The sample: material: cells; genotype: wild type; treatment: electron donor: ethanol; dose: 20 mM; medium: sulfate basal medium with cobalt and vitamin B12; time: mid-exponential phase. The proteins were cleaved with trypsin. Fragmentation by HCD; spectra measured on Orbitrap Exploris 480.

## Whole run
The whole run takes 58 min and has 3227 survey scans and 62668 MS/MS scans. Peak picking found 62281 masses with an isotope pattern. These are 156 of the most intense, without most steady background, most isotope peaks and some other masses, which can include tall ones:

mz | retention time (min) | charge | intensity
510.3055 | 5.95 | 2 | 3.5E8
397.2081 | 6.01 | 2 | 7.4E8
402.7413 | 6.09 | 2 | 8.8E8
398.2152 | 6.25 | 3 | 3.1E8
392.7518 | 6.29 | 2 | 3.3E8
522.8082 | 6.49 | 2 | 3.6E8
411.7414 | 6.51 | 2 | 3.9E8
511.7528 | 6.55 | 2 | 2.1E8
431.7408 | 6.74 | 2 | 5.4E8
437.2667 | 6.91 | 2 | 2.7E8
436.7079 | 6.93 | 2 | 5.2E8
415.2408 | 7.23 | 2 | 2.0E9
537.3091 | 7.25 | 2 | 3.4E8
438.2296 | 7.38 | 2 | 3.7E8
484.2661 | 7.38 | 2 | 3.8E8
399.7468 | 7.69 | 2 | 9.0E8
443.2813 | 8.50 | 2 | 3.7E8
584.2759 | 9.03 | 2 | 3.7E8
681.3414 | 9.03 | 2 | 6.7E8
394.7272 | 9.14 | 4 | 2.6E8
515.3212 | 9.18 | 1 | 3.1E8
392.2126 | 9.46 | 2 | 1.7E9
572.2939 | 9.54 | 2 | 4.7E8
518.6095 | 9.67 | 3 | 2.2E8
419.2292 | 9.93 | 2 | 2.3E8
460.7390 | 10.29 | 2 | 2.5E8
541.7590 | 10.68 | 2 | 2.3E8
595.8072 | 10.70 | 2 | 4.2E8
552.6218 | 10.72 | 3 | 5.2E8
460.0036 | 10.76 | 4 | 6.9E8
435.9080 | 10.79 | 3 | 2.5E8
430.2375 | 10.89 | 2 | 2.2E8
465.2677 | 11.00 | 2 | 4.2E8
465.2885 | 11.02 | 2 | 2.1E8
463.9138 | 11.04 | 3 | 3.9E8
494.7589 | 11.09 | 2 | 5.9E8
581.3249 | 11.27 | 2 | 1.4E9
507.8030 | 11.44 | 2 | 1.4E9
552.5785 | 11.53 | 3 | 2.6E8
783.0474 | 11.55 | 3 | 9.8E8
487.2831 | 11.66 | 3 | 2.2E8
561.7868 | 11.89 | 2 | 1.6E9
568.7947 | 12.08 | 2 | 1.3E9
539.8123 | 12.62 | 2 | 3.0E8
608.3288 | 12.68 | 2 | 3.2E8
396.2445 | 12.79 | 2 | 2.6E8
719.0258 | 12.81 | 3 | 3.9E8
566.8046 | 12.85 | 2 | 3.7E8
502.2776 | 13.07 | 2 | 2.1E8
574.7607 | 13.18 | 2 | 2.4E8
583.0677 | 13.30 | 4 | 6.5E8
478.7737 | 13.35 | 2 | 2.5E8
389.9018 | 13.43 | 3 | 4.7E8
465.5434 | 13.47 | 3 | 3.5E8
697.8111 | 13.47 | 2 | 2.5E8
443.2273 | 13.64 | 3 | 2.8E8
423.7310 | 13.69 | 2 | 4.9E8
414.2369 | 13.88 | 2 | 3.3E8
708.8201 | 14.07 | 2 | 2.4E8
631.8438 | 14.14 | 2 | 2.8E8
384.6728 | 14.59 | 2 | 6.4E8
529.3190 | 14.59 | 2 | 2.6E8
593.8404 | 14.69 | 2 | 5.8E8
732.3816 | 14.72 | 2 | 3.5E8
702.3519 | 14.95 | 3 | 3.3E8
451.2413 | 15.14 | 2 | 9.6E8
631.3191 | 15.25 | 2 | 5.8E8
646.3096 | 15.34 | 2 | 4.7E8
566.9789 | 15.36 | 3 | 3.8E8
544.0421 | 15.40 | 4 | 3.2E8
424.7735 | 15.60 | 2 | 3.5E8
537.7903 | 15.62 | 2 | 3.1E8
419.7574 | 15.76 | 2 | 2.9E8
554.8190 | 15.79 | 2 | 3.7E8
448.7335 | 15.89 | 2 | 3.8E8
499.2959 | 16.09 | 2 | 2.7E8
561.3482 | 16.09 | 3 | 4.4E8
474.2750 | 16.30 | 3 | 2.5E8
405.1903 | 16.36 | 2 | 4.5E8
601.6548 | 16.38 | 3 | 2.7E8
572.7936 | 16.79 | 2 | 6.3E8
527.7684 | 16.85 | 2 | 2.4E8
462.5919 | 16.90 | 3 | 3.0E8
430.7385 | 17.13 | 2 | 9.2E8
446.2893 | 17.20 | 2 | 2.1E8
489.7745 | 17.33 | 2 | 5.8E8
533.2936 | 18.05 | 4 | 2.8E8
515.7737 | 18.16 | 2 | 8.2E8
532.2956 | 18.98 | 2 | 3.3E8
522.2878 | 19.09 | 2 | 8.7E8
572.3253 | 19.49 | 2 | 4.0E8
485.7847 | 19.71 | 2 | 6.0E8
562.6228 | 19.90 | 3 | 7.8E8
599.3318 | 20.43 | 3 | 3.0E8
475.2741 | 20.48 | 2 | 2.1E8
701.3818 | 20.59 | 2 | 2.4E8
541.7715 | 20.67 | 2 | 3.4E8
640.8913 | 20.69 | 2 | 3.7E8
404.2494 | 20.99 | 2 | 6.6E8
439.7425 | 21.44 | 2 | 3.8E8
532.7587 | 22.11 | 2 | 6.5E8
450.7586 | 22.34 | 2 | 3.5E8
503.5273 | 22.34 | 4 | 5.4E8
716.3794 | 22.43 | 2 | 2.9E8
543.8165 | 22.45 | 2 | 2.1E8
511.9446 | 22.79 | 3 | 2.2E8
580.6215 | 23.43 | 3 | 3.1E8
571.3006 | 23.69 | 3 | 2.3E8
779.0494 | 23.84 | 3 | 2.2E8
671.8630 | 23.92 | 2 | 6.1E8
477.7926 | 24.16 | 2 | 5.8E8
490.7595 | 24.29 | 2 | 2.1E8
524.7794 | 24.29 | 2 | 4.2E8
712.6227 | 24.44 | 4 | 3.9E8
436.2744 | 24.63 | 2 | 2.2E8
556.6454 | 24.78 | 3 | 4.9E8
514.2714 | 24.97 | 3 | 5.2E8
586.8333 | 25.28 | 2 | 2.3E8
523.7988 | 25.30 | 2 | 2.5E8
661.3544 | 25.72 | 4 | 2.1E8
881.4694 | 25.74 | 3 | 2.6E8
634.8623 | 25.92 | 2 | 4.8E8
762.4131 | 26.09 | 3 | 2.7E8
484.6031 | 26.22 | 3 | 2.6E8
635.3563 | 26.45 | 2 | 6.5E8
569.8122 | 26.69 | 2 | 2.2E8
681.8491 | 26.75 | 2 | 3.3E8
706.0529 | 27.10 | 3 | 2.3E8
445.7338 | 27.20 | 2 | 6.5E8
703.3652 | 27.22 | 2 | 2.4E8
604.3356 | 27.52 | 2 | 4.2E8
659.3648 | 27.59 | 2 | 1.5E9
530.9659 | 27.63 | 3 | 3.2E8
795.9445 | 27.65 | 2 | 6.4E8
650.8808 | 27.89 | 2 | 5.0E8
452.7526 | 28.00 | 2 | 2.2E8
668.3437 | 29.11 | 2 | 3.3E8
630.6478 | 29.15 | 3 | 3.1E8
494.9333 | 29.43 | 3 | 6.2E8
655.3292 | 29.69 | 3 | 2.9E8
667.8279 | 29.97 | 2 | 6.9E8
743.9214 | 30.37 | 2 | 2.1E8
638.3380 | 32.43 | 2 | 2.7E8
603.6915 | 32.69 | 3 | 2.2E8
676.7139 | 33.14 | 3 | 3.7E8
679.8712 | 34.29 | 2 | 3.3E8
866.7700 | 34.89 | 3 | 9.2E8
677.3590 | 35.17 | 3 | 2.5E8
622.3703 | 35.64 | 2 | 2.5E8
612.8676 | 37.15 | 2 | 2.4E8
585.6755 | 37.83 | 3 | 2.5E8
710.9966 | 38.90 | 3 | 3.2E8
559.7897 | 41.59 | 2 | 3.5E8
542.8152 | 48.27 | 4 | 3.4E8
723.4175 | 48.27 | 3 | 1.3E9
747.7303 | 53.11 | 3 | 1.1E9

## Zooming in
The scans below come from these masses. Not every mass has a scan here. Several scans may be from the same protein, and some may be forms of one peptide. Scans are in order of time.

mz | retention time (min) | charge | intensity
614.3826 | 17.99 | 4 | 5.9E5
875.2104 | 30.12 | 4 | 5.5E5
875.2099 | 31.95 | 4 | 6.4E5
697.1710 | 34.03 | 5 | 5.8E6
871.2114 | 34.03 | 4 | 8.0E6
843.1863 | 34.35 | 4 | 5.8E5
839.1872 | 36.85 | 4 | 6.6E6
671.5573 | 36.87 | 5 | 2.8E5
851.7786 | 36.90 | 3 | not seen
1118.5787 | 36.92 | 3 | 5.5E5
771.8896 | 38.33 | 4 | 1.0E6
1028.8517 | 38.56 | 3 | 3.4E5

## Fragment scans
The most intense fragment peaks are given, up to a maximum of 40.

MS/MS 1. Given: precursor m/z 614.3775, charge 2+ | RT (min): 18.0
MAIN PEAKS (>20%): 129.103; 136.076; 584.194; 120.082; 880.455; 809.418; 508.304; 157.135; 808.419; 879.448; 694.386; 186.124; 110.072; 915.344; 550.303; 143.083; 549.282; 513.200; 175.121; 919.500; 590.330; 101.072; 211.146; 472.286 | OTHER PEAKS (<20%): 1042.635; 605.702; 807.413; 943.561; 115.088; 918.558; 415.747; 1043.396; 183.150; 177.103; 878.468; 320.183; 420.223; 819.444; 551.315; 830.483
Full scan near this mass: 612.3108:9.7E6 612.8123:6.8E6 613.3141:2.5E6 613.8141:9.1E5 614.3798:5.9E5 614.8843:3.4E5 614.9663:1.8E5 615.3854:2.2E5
Ions assigned: nothing assigned
Possible sequences: no confident match

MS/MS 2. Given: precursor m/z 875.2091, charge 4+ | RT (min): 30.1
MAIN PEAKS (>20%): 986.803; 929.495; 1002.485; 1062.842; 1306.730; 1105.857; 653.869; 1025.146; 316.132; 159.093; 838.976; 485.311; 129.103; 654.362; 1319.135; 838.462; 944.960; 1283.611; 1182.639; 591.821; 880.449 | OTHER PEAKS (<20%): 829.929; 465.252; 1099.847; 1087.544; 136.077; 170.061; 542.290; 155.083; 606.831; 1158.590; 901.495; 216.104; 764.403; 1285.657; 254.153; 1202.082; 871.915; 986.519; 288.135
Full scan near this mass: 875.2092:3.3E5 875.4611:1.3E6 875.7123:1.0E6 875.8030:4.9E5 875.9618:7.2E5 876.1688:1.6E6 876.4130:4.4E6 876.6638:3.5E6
Ions assigned: y4 at 485.311, y11 at 1306.730, y11 2+ at 653.869, y20 2+ at 1158.590, b8 at 929.495, b8 2+ at 465.252, b10 2+ +PG at 542.290, b11 +V at 1182.639, b11 2+ at 591.821, y1-H2O at 129.103, y18-H2O 2+ at 986.519, b20-H2O 2+ at 1087.544, a8 at 901.495, VPG internal at 254.153, imm. Y at 136.077
Possible sequences:
- KLRADDMVPGVYYDAQGVNVPVM[Oxidation]VEHLPLQK 60%
Protein: Large ribosomal subunit protein bL25 (rplY, A0A4P6HIM1, Solidesulfovibrio carbinolicus), if the peptide is right

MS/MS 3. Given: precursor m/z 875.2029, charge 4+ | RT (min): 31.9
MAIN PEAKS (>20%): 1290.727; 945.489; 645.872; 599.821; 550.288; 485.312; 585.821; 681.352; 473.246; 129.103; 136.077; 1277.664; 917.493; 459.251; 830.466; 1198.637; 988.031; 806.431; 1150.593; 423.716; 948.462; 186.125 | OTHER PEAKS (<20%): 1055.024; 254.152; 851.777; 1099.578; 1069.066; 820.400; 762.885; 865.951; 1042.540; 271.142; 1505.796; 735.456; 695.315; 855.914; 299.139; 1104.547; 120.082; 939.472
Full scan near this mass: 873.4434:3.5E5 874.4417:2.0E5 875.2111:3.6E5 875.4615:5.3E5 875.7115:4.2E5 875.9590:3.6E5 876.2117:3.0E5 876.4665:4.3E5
Ions assigned: y4 at 485.312, y6 +HL at 735.456, y11 at 1290.727, y11 2+ at 645.872, y15 2+ at 830.466, y19 2+ at 1069.066, y20 2+ +Y at 1150.593, y23 3+ +PGV at 851.777, b7 2+ at 423.716, b8 +V at 945.489, b8 2+ at 473.246, b9 +P at 1042.540, b10 +G at 1099.578, b10 2+ at 550.288, b11 +V at 1198.637, b11 2+ at 599.821, b12 2+ +Y at 681.352, b13 2+ +Y at 762.885, b14 2+ +D at 820.400, b15 2+ +A at 855.914, b17 2+ +QG at 948.462, b19 2+ +VN at 1055.024, b20 2+ +V at 1104.547, y1-H2O at 129.103, a8 at 917.493, VPG internal at 254.152, GVN internal at 271.142, imm. Y at 136.077
Possible sequences:
- KLRADDM[Oxidation]VPGVYYDAQGVNVPVMVEHLPLQK 90%
Protein: Large ribosomal subunit protein bL25 (rplY, A0A4P6HIM1, Solidesulfovibrio carbinolicus)

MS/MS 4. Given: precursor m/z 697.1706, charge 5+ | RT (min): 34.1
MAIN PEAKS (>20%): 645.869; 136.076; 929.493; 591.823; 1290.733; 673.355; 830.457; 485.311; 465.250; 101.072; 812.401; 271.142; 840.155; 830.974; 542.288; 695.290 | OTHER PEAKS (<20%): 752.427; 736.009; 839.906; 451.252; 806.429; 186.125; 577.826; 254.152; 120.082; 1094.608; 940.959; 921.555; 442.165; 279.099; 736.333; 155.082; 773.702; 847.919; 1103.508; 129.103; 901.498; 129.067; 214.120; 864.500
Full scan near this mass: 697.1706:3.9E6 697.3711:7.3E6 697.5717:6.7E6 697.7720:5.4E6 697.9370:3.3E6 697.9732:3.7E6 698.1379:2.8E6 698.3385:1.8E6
Against scan 3, this peptide measures about 15.97 Da lighter. The peaks in common include that scan's y4, y11 and y11 2+. Shifted by that mass, divided by the ion's charge: that scan's b12 2+ to 673.355, b14 2+ to 812.401, b15 2+ to 847.919.
Ions assigned: y4 at 485.311, y7 +EHL at 864.500, y9 +MV at 1094.608, y11 +PV at 1290.733, y11 2+ at 645.869, y13 2+ +NV at 752.427, b8 at 929.493, b8 2+ at 465.250, b10 2+ +PG at 542.288, b11 2+ +V at 591.823, b12 2+ +Y at 673.355, b14 2+ +YD at 812.401, b15 2+ +A at 847.919, y1-H2O at 129.103, a8 at 901.498, PG internal at 155.082, VN-CO internal at 186.125, VN internal at 214.120, VPG internal at 254.152, GVN internal at 271.142, YD internal at 279.099, YYD internal at 442.165, imm. Q at 101.072, imm. Y at 136.076
Possible sequences:
- KLRADDMVPGVYYDAQGVNVPVMVEHLPLQK 90%
Protein: Large ribosomal subunit protein bL25 (rplY, A0A4P6HIM1, Solidesulfovibrio carbinolicus)

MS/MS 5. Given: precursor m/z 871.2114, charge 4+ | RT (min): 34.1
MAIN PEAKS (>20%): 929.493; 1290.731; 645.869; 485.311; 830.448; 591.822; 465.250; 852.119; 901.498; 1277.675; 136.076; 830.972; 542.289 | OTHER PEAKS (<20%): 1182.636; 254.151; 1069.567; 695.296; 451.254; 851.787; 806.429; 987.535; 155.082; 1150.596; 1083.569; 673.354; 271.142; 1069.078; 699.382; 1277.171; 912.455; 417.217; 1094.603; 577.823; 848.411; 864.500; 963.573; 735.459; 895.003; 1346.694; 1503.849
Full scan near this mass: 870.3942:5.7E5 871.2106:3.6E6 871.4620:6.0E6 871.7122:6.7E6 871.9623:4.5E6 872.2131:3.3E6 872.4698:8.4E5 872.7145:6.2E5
Same neutral mass as scan 4, at another charge and at about the same time. The peaks in common include that scan's b10 2+, b11 2+, b12 2+, y4, y7, y9, y11 and y11 2+.
Ions assigned: y4 at 485.311, y6 +HL at 735.459, y7 +E at 864.500, y8 +V at 963.573, y9 +M at 1094.603, y11 +PV at 1290.731, y11 2+ at 645.869, y13 +NV at 1503.849, y18 2+ at 987.535, y20 2+ +YY at 1150.596, y23 2+ +PGV at 1277.171, y23 3+ at 851.787, b6 at 699.382, b8 +MV at 929.493, b8 2+ at 465.250, b10 +PG at 1083.569, b10 2+ at 542.289, b11 +V at 1182.636, b11 2+ at 591.822, b12 2+ +Y at 673.354, a8 at 901.498, PG internal at 155.082, VPG internal at 254.151, GVN internal at 271.142, PGVY internal at 417.217, imm. Y at 136.076, y23 3+ iso1 at 852.119, y23 2+ iso1 at 1277.675
Possible sequences:
- KLRADDMVPGVYYDAQGVNVPVMVEHLPLQK 90%
Protein: Large ribosomal subunit protein bL25 (rplY, A0A4P6HIM1, Solidesulfovibrio carbinolicus)

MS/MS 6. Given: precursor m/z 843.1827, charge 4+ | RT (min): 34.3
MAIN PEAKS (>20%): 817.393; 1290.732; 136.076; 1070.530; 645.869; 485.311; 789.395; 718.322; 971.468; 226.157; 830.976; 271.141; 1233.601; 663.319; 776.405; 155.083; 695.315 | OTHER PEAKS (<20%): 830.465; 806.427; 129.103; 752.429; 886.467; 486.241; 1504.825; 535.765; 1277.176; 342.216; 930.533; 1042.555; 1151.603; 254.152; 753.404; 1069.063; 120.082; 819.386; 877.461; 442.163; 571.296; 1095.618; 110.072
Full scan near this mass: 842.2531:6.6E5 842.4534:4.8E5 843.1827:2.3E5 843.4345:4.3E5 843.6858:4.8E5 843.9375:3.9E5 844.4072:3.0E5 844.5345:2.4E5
Against scan 3, this peptide measures about 128.08 Da lighter. The peaks in common include that scan's y4, y11, y11 2+, y15 2+ and y19 2+. Moved by the same mass, divided by the ion's charge: that scan's b8 to 817.393 (b7 here), b10 2+ to 486.241 (b9 2+ here).
Ions assigned: y4 at 485.311, y11 at 1290.732, y11 2+ at 645.869, y13 2+ +NV at 752.429, y15 2+ +GV at 830.465, y19 2+ at 1069.063, y23 2+ at 1277.176, b6 at 718.322, b7 +V at 817.393, b9 +PG at 971.468, b9 2+ at 486.241, b10 +V at 1070.530, b10 2+ at 535.765, b11 +Y at 1233.601, y1-H2O at 129.103, a7 at 789.395, PG internal at 155.083, VPG internal at 254.152, GVN internal at 271.141, YYD internal at 442.163, imm. H at 110.072, imm. Y at 136.076
Possible sequences:
- LRADDM[Oxidation]VPGVYYDAQGVNVPVMVEHLPLQK 90%
Protein: Large ribosomal subunit protein bL25 (rplY, A0A4P6HIM1, Solidesulfovibrio carbinolicus)

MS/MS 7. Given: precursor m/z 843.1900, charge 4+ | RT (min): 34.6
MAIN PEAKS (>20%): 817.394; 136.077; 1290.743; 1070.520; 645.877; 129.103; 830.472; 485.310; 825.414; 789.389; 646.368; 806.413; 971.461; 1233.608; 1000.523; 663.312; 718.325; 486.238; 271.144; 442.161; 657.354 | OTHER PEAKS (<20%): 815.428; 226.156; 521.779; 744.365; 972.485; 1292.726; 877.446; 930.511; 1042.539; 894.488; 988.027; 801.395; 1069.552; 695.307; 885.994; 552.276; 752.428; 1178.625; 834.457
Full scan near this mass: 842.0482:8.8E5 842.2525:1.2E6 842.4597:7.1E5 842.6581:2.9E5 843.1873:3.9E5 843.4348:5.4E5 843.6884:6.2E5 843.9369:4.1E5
The same precursor as scan 6 and at about the same time. The peaks in common include scan 6's b9 2+, b10, b11, y4, y11, y11 2+, y13 2+ and y15 2+.
Ions assigned: y4 at 485.310, y11 at 1290.743, y11 2+ at 645.877, y13 2+ +NV at 752.428, y15 2+ +GV at 830.472, y16 2+ +Q at 894.488, b6 at 718.325, b7 +V at 817.394, b9 +PG at 971.461, b9 2+ at 486.238, b10 +V at 1070.520, b11 +Y at 1233.608, y1-H2O at 129.103, y16-NH3 2+ at 885.994, a10 at 1042.539, GVN internal at 271.144, YYD internal at 442.161, PGVYYD internal at 695.307, imm. Y at 136.077
Possible sequences:
- LRADDM[Oxidation]VPGVYYDAQGVNVPVMVEHLPLQK 90%
Protein: Large ribosomal subunit protein bL25 (rplY, A0A4P6HIM1, Solidesulfovibrio carbinolicus)

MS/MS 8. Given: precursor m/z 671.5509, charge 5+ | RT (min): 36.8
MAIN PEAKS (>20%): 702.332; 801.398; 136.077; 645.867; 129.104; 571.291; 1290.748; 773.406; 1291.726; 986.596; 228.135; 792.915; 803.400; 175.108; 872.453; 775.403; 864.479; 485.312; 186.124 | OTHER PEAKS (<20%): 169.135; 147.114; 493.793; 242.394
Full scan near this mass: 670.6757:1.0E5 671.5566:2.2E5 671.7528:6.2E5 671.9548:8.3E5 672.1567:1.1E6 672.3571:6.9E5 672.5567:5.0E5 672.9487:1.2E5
Against scan 6, the neutral mass is about 15.98 Da lighter. The peaks in common include that scan's y4, y11 and y11 2+. Moved by the same mass: that scan's b6 to 702.332, b7 to 801.398.
Ions assigned: y1 +K at 147.114, y4 +PLQ at 485.312, y11 at 1290.748, y11 2+ at 645.867, b5 at 571.291, b6 +M at 702.332, b7 +V at 801.398, y1-H2O at 129.104, a7 at 773.406, imm. Y at 136.077
Possible sequences:
- LRADDMVPGVYYDAQGVNVPVMVEHLPLQK 60%
Protein: Large ribosomal subunit protein bL25 (rplY, A0A4P6HIM1, Solidesulfovibrio carbinolicus), if the peptide is right

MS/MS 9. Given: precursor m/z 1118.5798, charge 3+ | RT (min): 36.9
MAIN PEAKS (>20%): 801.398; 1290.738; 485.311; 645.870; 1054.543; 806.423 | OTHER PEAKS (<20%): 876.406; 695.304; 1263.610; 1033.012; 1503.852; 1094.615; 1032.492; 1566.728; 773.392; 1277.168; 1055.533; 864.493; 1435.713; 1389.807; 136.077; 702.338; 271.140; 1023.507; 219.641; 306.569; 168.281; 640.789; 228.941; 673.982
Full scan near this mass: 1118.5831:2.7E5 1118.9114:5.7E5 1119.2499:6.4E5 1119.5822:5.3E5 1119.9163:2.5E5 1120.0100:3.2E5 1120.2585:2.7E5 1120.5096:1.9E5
Relative to scan 6, the neutral mass is about 15.98 Da lighter. Recurring here: scan 6's y4, y11, y11 2+ and y23 2+. Moved by the same mass: that scan's b6 to 702.338, b7 to 801.398, b10 to 1054.543.
Ions assigned: y4 at 485.311, y7 +EHL at 864.493, y9 +MV at 1094.615, y11 +PV at 1290.738, y11 2+ at 645.870, y12 +V at 1389.807, y13 +N at 1503.852, y23 2+ at 1277.168, b6 at 702.338, b7 +V at 801.398, b10 +PGV at 1054.543, b14 at 1566.728, b16 2+ +QG at 876.406, b19 2+ +VNV at 1032.492, b19-H2O 2+ at 1023.507, GVN internal at 271.140, PGVYYD internal at 695.304, imm. Y at 136.077
Possible sequences:
- LRADDMVPGVYYDAQGVNVPVMVEHLPLQK 90%
Protein: Large ribosomal subunit protein bL25 (rplY, A0A4P6HIM1, Solidesulfovibrio carbinolicus)

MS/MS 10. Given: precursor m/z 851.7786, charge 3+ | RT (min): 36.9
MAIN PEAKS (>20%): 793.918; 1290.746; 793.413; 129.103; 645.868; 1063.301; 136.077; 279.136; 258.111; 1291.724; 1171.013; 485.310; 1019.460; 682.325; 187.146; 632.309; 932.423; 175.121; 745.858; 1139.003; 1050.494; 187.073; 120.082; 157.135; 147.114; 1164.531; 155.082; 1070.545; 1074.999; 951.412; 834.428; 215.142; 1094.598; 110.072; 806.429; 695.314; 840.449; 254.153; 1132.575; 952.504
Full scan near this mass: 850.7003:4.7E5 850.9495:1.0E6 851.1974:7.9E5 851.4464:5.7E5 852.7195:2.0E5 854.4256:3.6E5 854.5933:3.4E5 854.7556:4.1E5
Relative to scan 9, the neutral mass is about 800.40 Da lighter. The peaks in common include scan 9's y4, y9, y11 and y11 2+.
Ions assigned: y1 +K at 147.114, y4 +PLQ at 485.310, y9 at 1094.598, y11 +PV at 1290.746, y11 2+ at 645.868, b2 +PG at 155.082, b3 +V at 254.153, b6 +YYD at 695.314, b9 +AQG at 951.412, b10 +V at 1050.494, b11 +N at 1164.531, y1-H2O at 129.103, imm. H at 110.072, imm. Y at 136.077
Possible sequences:
- PGVYYDAQGVNVPVMVEHLPLQK 90%
Protein: Large ribosomal subunit protein bL25 (rplY, A0A4P6HIM1, Solidesulfovibrio carbinolicus)

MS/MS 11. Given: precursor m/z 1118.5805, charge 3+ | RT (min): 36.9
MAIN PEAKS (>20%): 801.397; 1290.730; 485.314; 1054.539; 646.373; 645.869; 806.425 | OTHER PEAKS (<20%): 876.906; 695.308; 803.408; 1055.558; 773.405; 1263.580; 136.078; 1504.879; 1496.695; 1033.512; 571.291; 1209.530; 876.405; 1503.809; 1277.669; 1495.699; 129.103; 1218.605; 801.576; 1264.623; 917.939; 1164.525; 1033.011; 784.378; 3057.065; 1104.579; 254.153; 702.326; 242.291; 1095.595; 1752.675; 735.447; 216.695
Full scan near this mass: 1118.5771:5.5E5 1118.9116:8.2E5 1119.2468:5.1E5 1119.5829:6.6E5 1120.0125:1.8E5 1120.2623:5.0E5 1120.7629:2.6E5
The same precursor as scan 9 and at about the same time. Shared peaks include scan 9's b6, b7, b10, b16 2+, y4, y11 and y11 2+.
Ions assigned: y4 at 485.314, y6 +HL at 735.447, y11 at 1290.730, y11 2+ at 645.869, b5 at 571.291, b6 +M at 702.326, b7 +V at 801.397, b10 +PGV at 1054.539, b13 +YYD at 1495.699, b16 2+ +AQG at 876.405, y1-H2O at 129.103, b7-NH3 at 784.378, a7 at 773.405, VPG internal at 254.153, PGVYYD internal at 695.308, imm. Y at 136.078, y11 2+ iso1 at 646.373, b16 2+ iso1 at 876.906, b13 iso1 at 1496.695
Possible sequences:
- LRADDMVPGVYYDAQGVNVPVMVEHLPLQK 90%
Protein: Large ribosomal subunit protein bL25 (rplY, A0A4P6HIM1, Solidesulfovibrio carbinolicus)

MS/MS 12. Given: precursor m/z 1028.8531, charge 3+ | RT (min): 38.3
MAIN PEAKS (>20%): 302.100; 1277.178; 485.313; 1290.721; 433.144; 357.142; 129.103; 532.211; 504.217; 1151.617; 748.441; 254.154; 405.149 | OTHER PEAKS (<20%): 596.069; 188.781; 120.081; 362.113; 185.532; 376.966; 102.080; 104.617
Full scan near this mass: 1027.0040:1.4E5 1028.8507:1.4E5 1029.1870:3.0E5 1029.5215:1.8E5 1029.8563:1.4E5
Compared with scan 9, this peptide measures about 269.18 Da lighter. Recurring here: that scan's y4, y11 and y23 2+. Moved by the same mass: that scan's b7 to 532.211 (b5 here).
Ions assigned: y4 at 485.313, y11 at 1290.721, y23 2+ at 1277.178, b3 +ADD at 302.100, b4 +M at 433.144, b5 +V at 532.211, y1-H2O at 129.103, a4 at 405.149, a5 at 504.217, VPG internal at 254.154
Possible sequences:
- ADDMVPGVYYDAQGVNVPVMVEHLPLQK 60%
Protein: Large ribosomal subunit protein bL25 (rplY, A0A4P6HIM1, Solidesulfovibrio carbinolicus), if the peptide is right

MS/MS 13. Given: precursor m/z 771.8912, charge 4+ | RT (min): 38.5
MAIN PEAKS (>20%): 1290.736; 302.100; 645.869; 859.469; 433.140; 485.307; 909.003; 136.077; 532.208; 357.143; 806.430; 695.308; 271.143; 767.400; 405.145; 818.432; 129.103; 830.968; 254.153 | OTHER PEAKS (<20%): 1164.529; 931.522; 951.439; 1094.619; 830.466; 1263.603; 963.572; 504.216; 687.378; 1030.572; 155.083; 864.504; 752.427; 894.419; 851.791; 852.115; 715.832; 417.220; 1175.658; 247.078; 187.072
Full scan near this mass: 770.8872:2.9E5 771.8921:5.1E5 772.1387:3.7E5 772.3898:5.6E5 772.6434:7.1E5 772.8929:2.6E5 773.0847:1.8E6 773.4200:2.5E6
Relative to scan 9, the neutral mass is about 269.18 Da lighter. Shared peaks include that scan's y4, y7, y9, y11 and y11 2+. Moved by the same mass: that scan's b7 to 532.208 (b5 here).
Ions assigned: y4 at 485.307, y7 +EHL at 864.504, y8 +V at 963.572, y9 +M at 1094.619, y11 +PV at 1290.736, y11 2+ at 645.869, y13 2+ +NV at 752.427, y15 2+ +GV at 830.466, y20 3+ at 767.400, y23 3+ +PGV at 851.791, b2 +AD at 187.072, b3 +D at 302.100, b4 +M at 433.140, b5 +V at 532.208, y1-H2O at 129.103, y10-H2O at 1175.658, a4 at 405.145, a5 at 504.216, PG internal at 155.083, DM internal at 247.078, VPG internal at 254.153, GVN internal at 271.143, PGVYYD internal at 695.308, imm. Y at 136.077, y15 2+ iso1 at 830.968
Possible sequences:
- ADDMVPGVYYDAQGVNVPVMVEHLPLQK 90%
Protein: Large ribosomal subunit protein bL25 (rplY, A0A4P6HIM1, Solidesulfovibrio carbinolicus)

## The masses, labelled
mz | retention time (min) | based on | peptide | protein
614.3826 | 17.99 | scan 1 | unknown | -
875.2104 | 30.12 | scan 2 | KLRADDMVPGVYYDAQGVNVPVM[Oxidation]VEHLPLQK (uncertain) | rplY, if the peptide is right
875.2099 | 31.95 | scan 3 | KLRADDM[Oxidation]VPGVYYDAQGVNVPVMVEHLPLQK | rplY
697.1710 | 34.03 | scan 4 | KLRADDMVPGVYYDAQGVNVPVMVEHLPLQK | rplY
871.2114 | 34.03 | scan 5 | KLRADDMVPGVYYDAQGVNVPVMVEHLPLQK | rplY
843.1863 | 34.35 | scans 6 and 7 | LRADDM[Oxidation]VPGVYYDAQGVNVPVMVEHLPLQK | rplY
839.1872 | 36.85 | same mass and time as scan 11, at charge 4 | LRADDMVPGVYYDAQGVNVPVMVEHLPLQK | rplY
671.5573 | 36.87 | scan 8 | LRADDMVPGVYYDAQGVNVPVMVEHLPLQK (uncertain) | rplY, if the peptide is right
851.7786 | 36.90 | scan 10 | PGVYYDAQGVNVPVMVEHLPLQK | rplY
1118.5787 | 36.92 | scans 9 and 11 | LRADDMVPGVYYDAQGVNVPVMVEHLPLQK | rplY
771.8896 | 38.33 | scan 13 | ADDMVPGVYYDAQGVNVPVMVEHLPLQK | rplY
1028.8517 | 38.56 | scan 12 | ADDMVPGVYYDAQGVNVPVMVEHLPLQK (uncertain) | rplY, if the peptide is right

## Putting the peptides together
- Scans 3, 4, 5, 6, 7, 9, 10, 11 and 13: 4 peptides of Large ribosomal subunit protein bL25 (rplY, A0A4P6HIM1, Solidesulfovibrio carbinolicus). These scans cover residues 22-52 of its 196 residues. Scans 2, 8 and 12 may belong here too.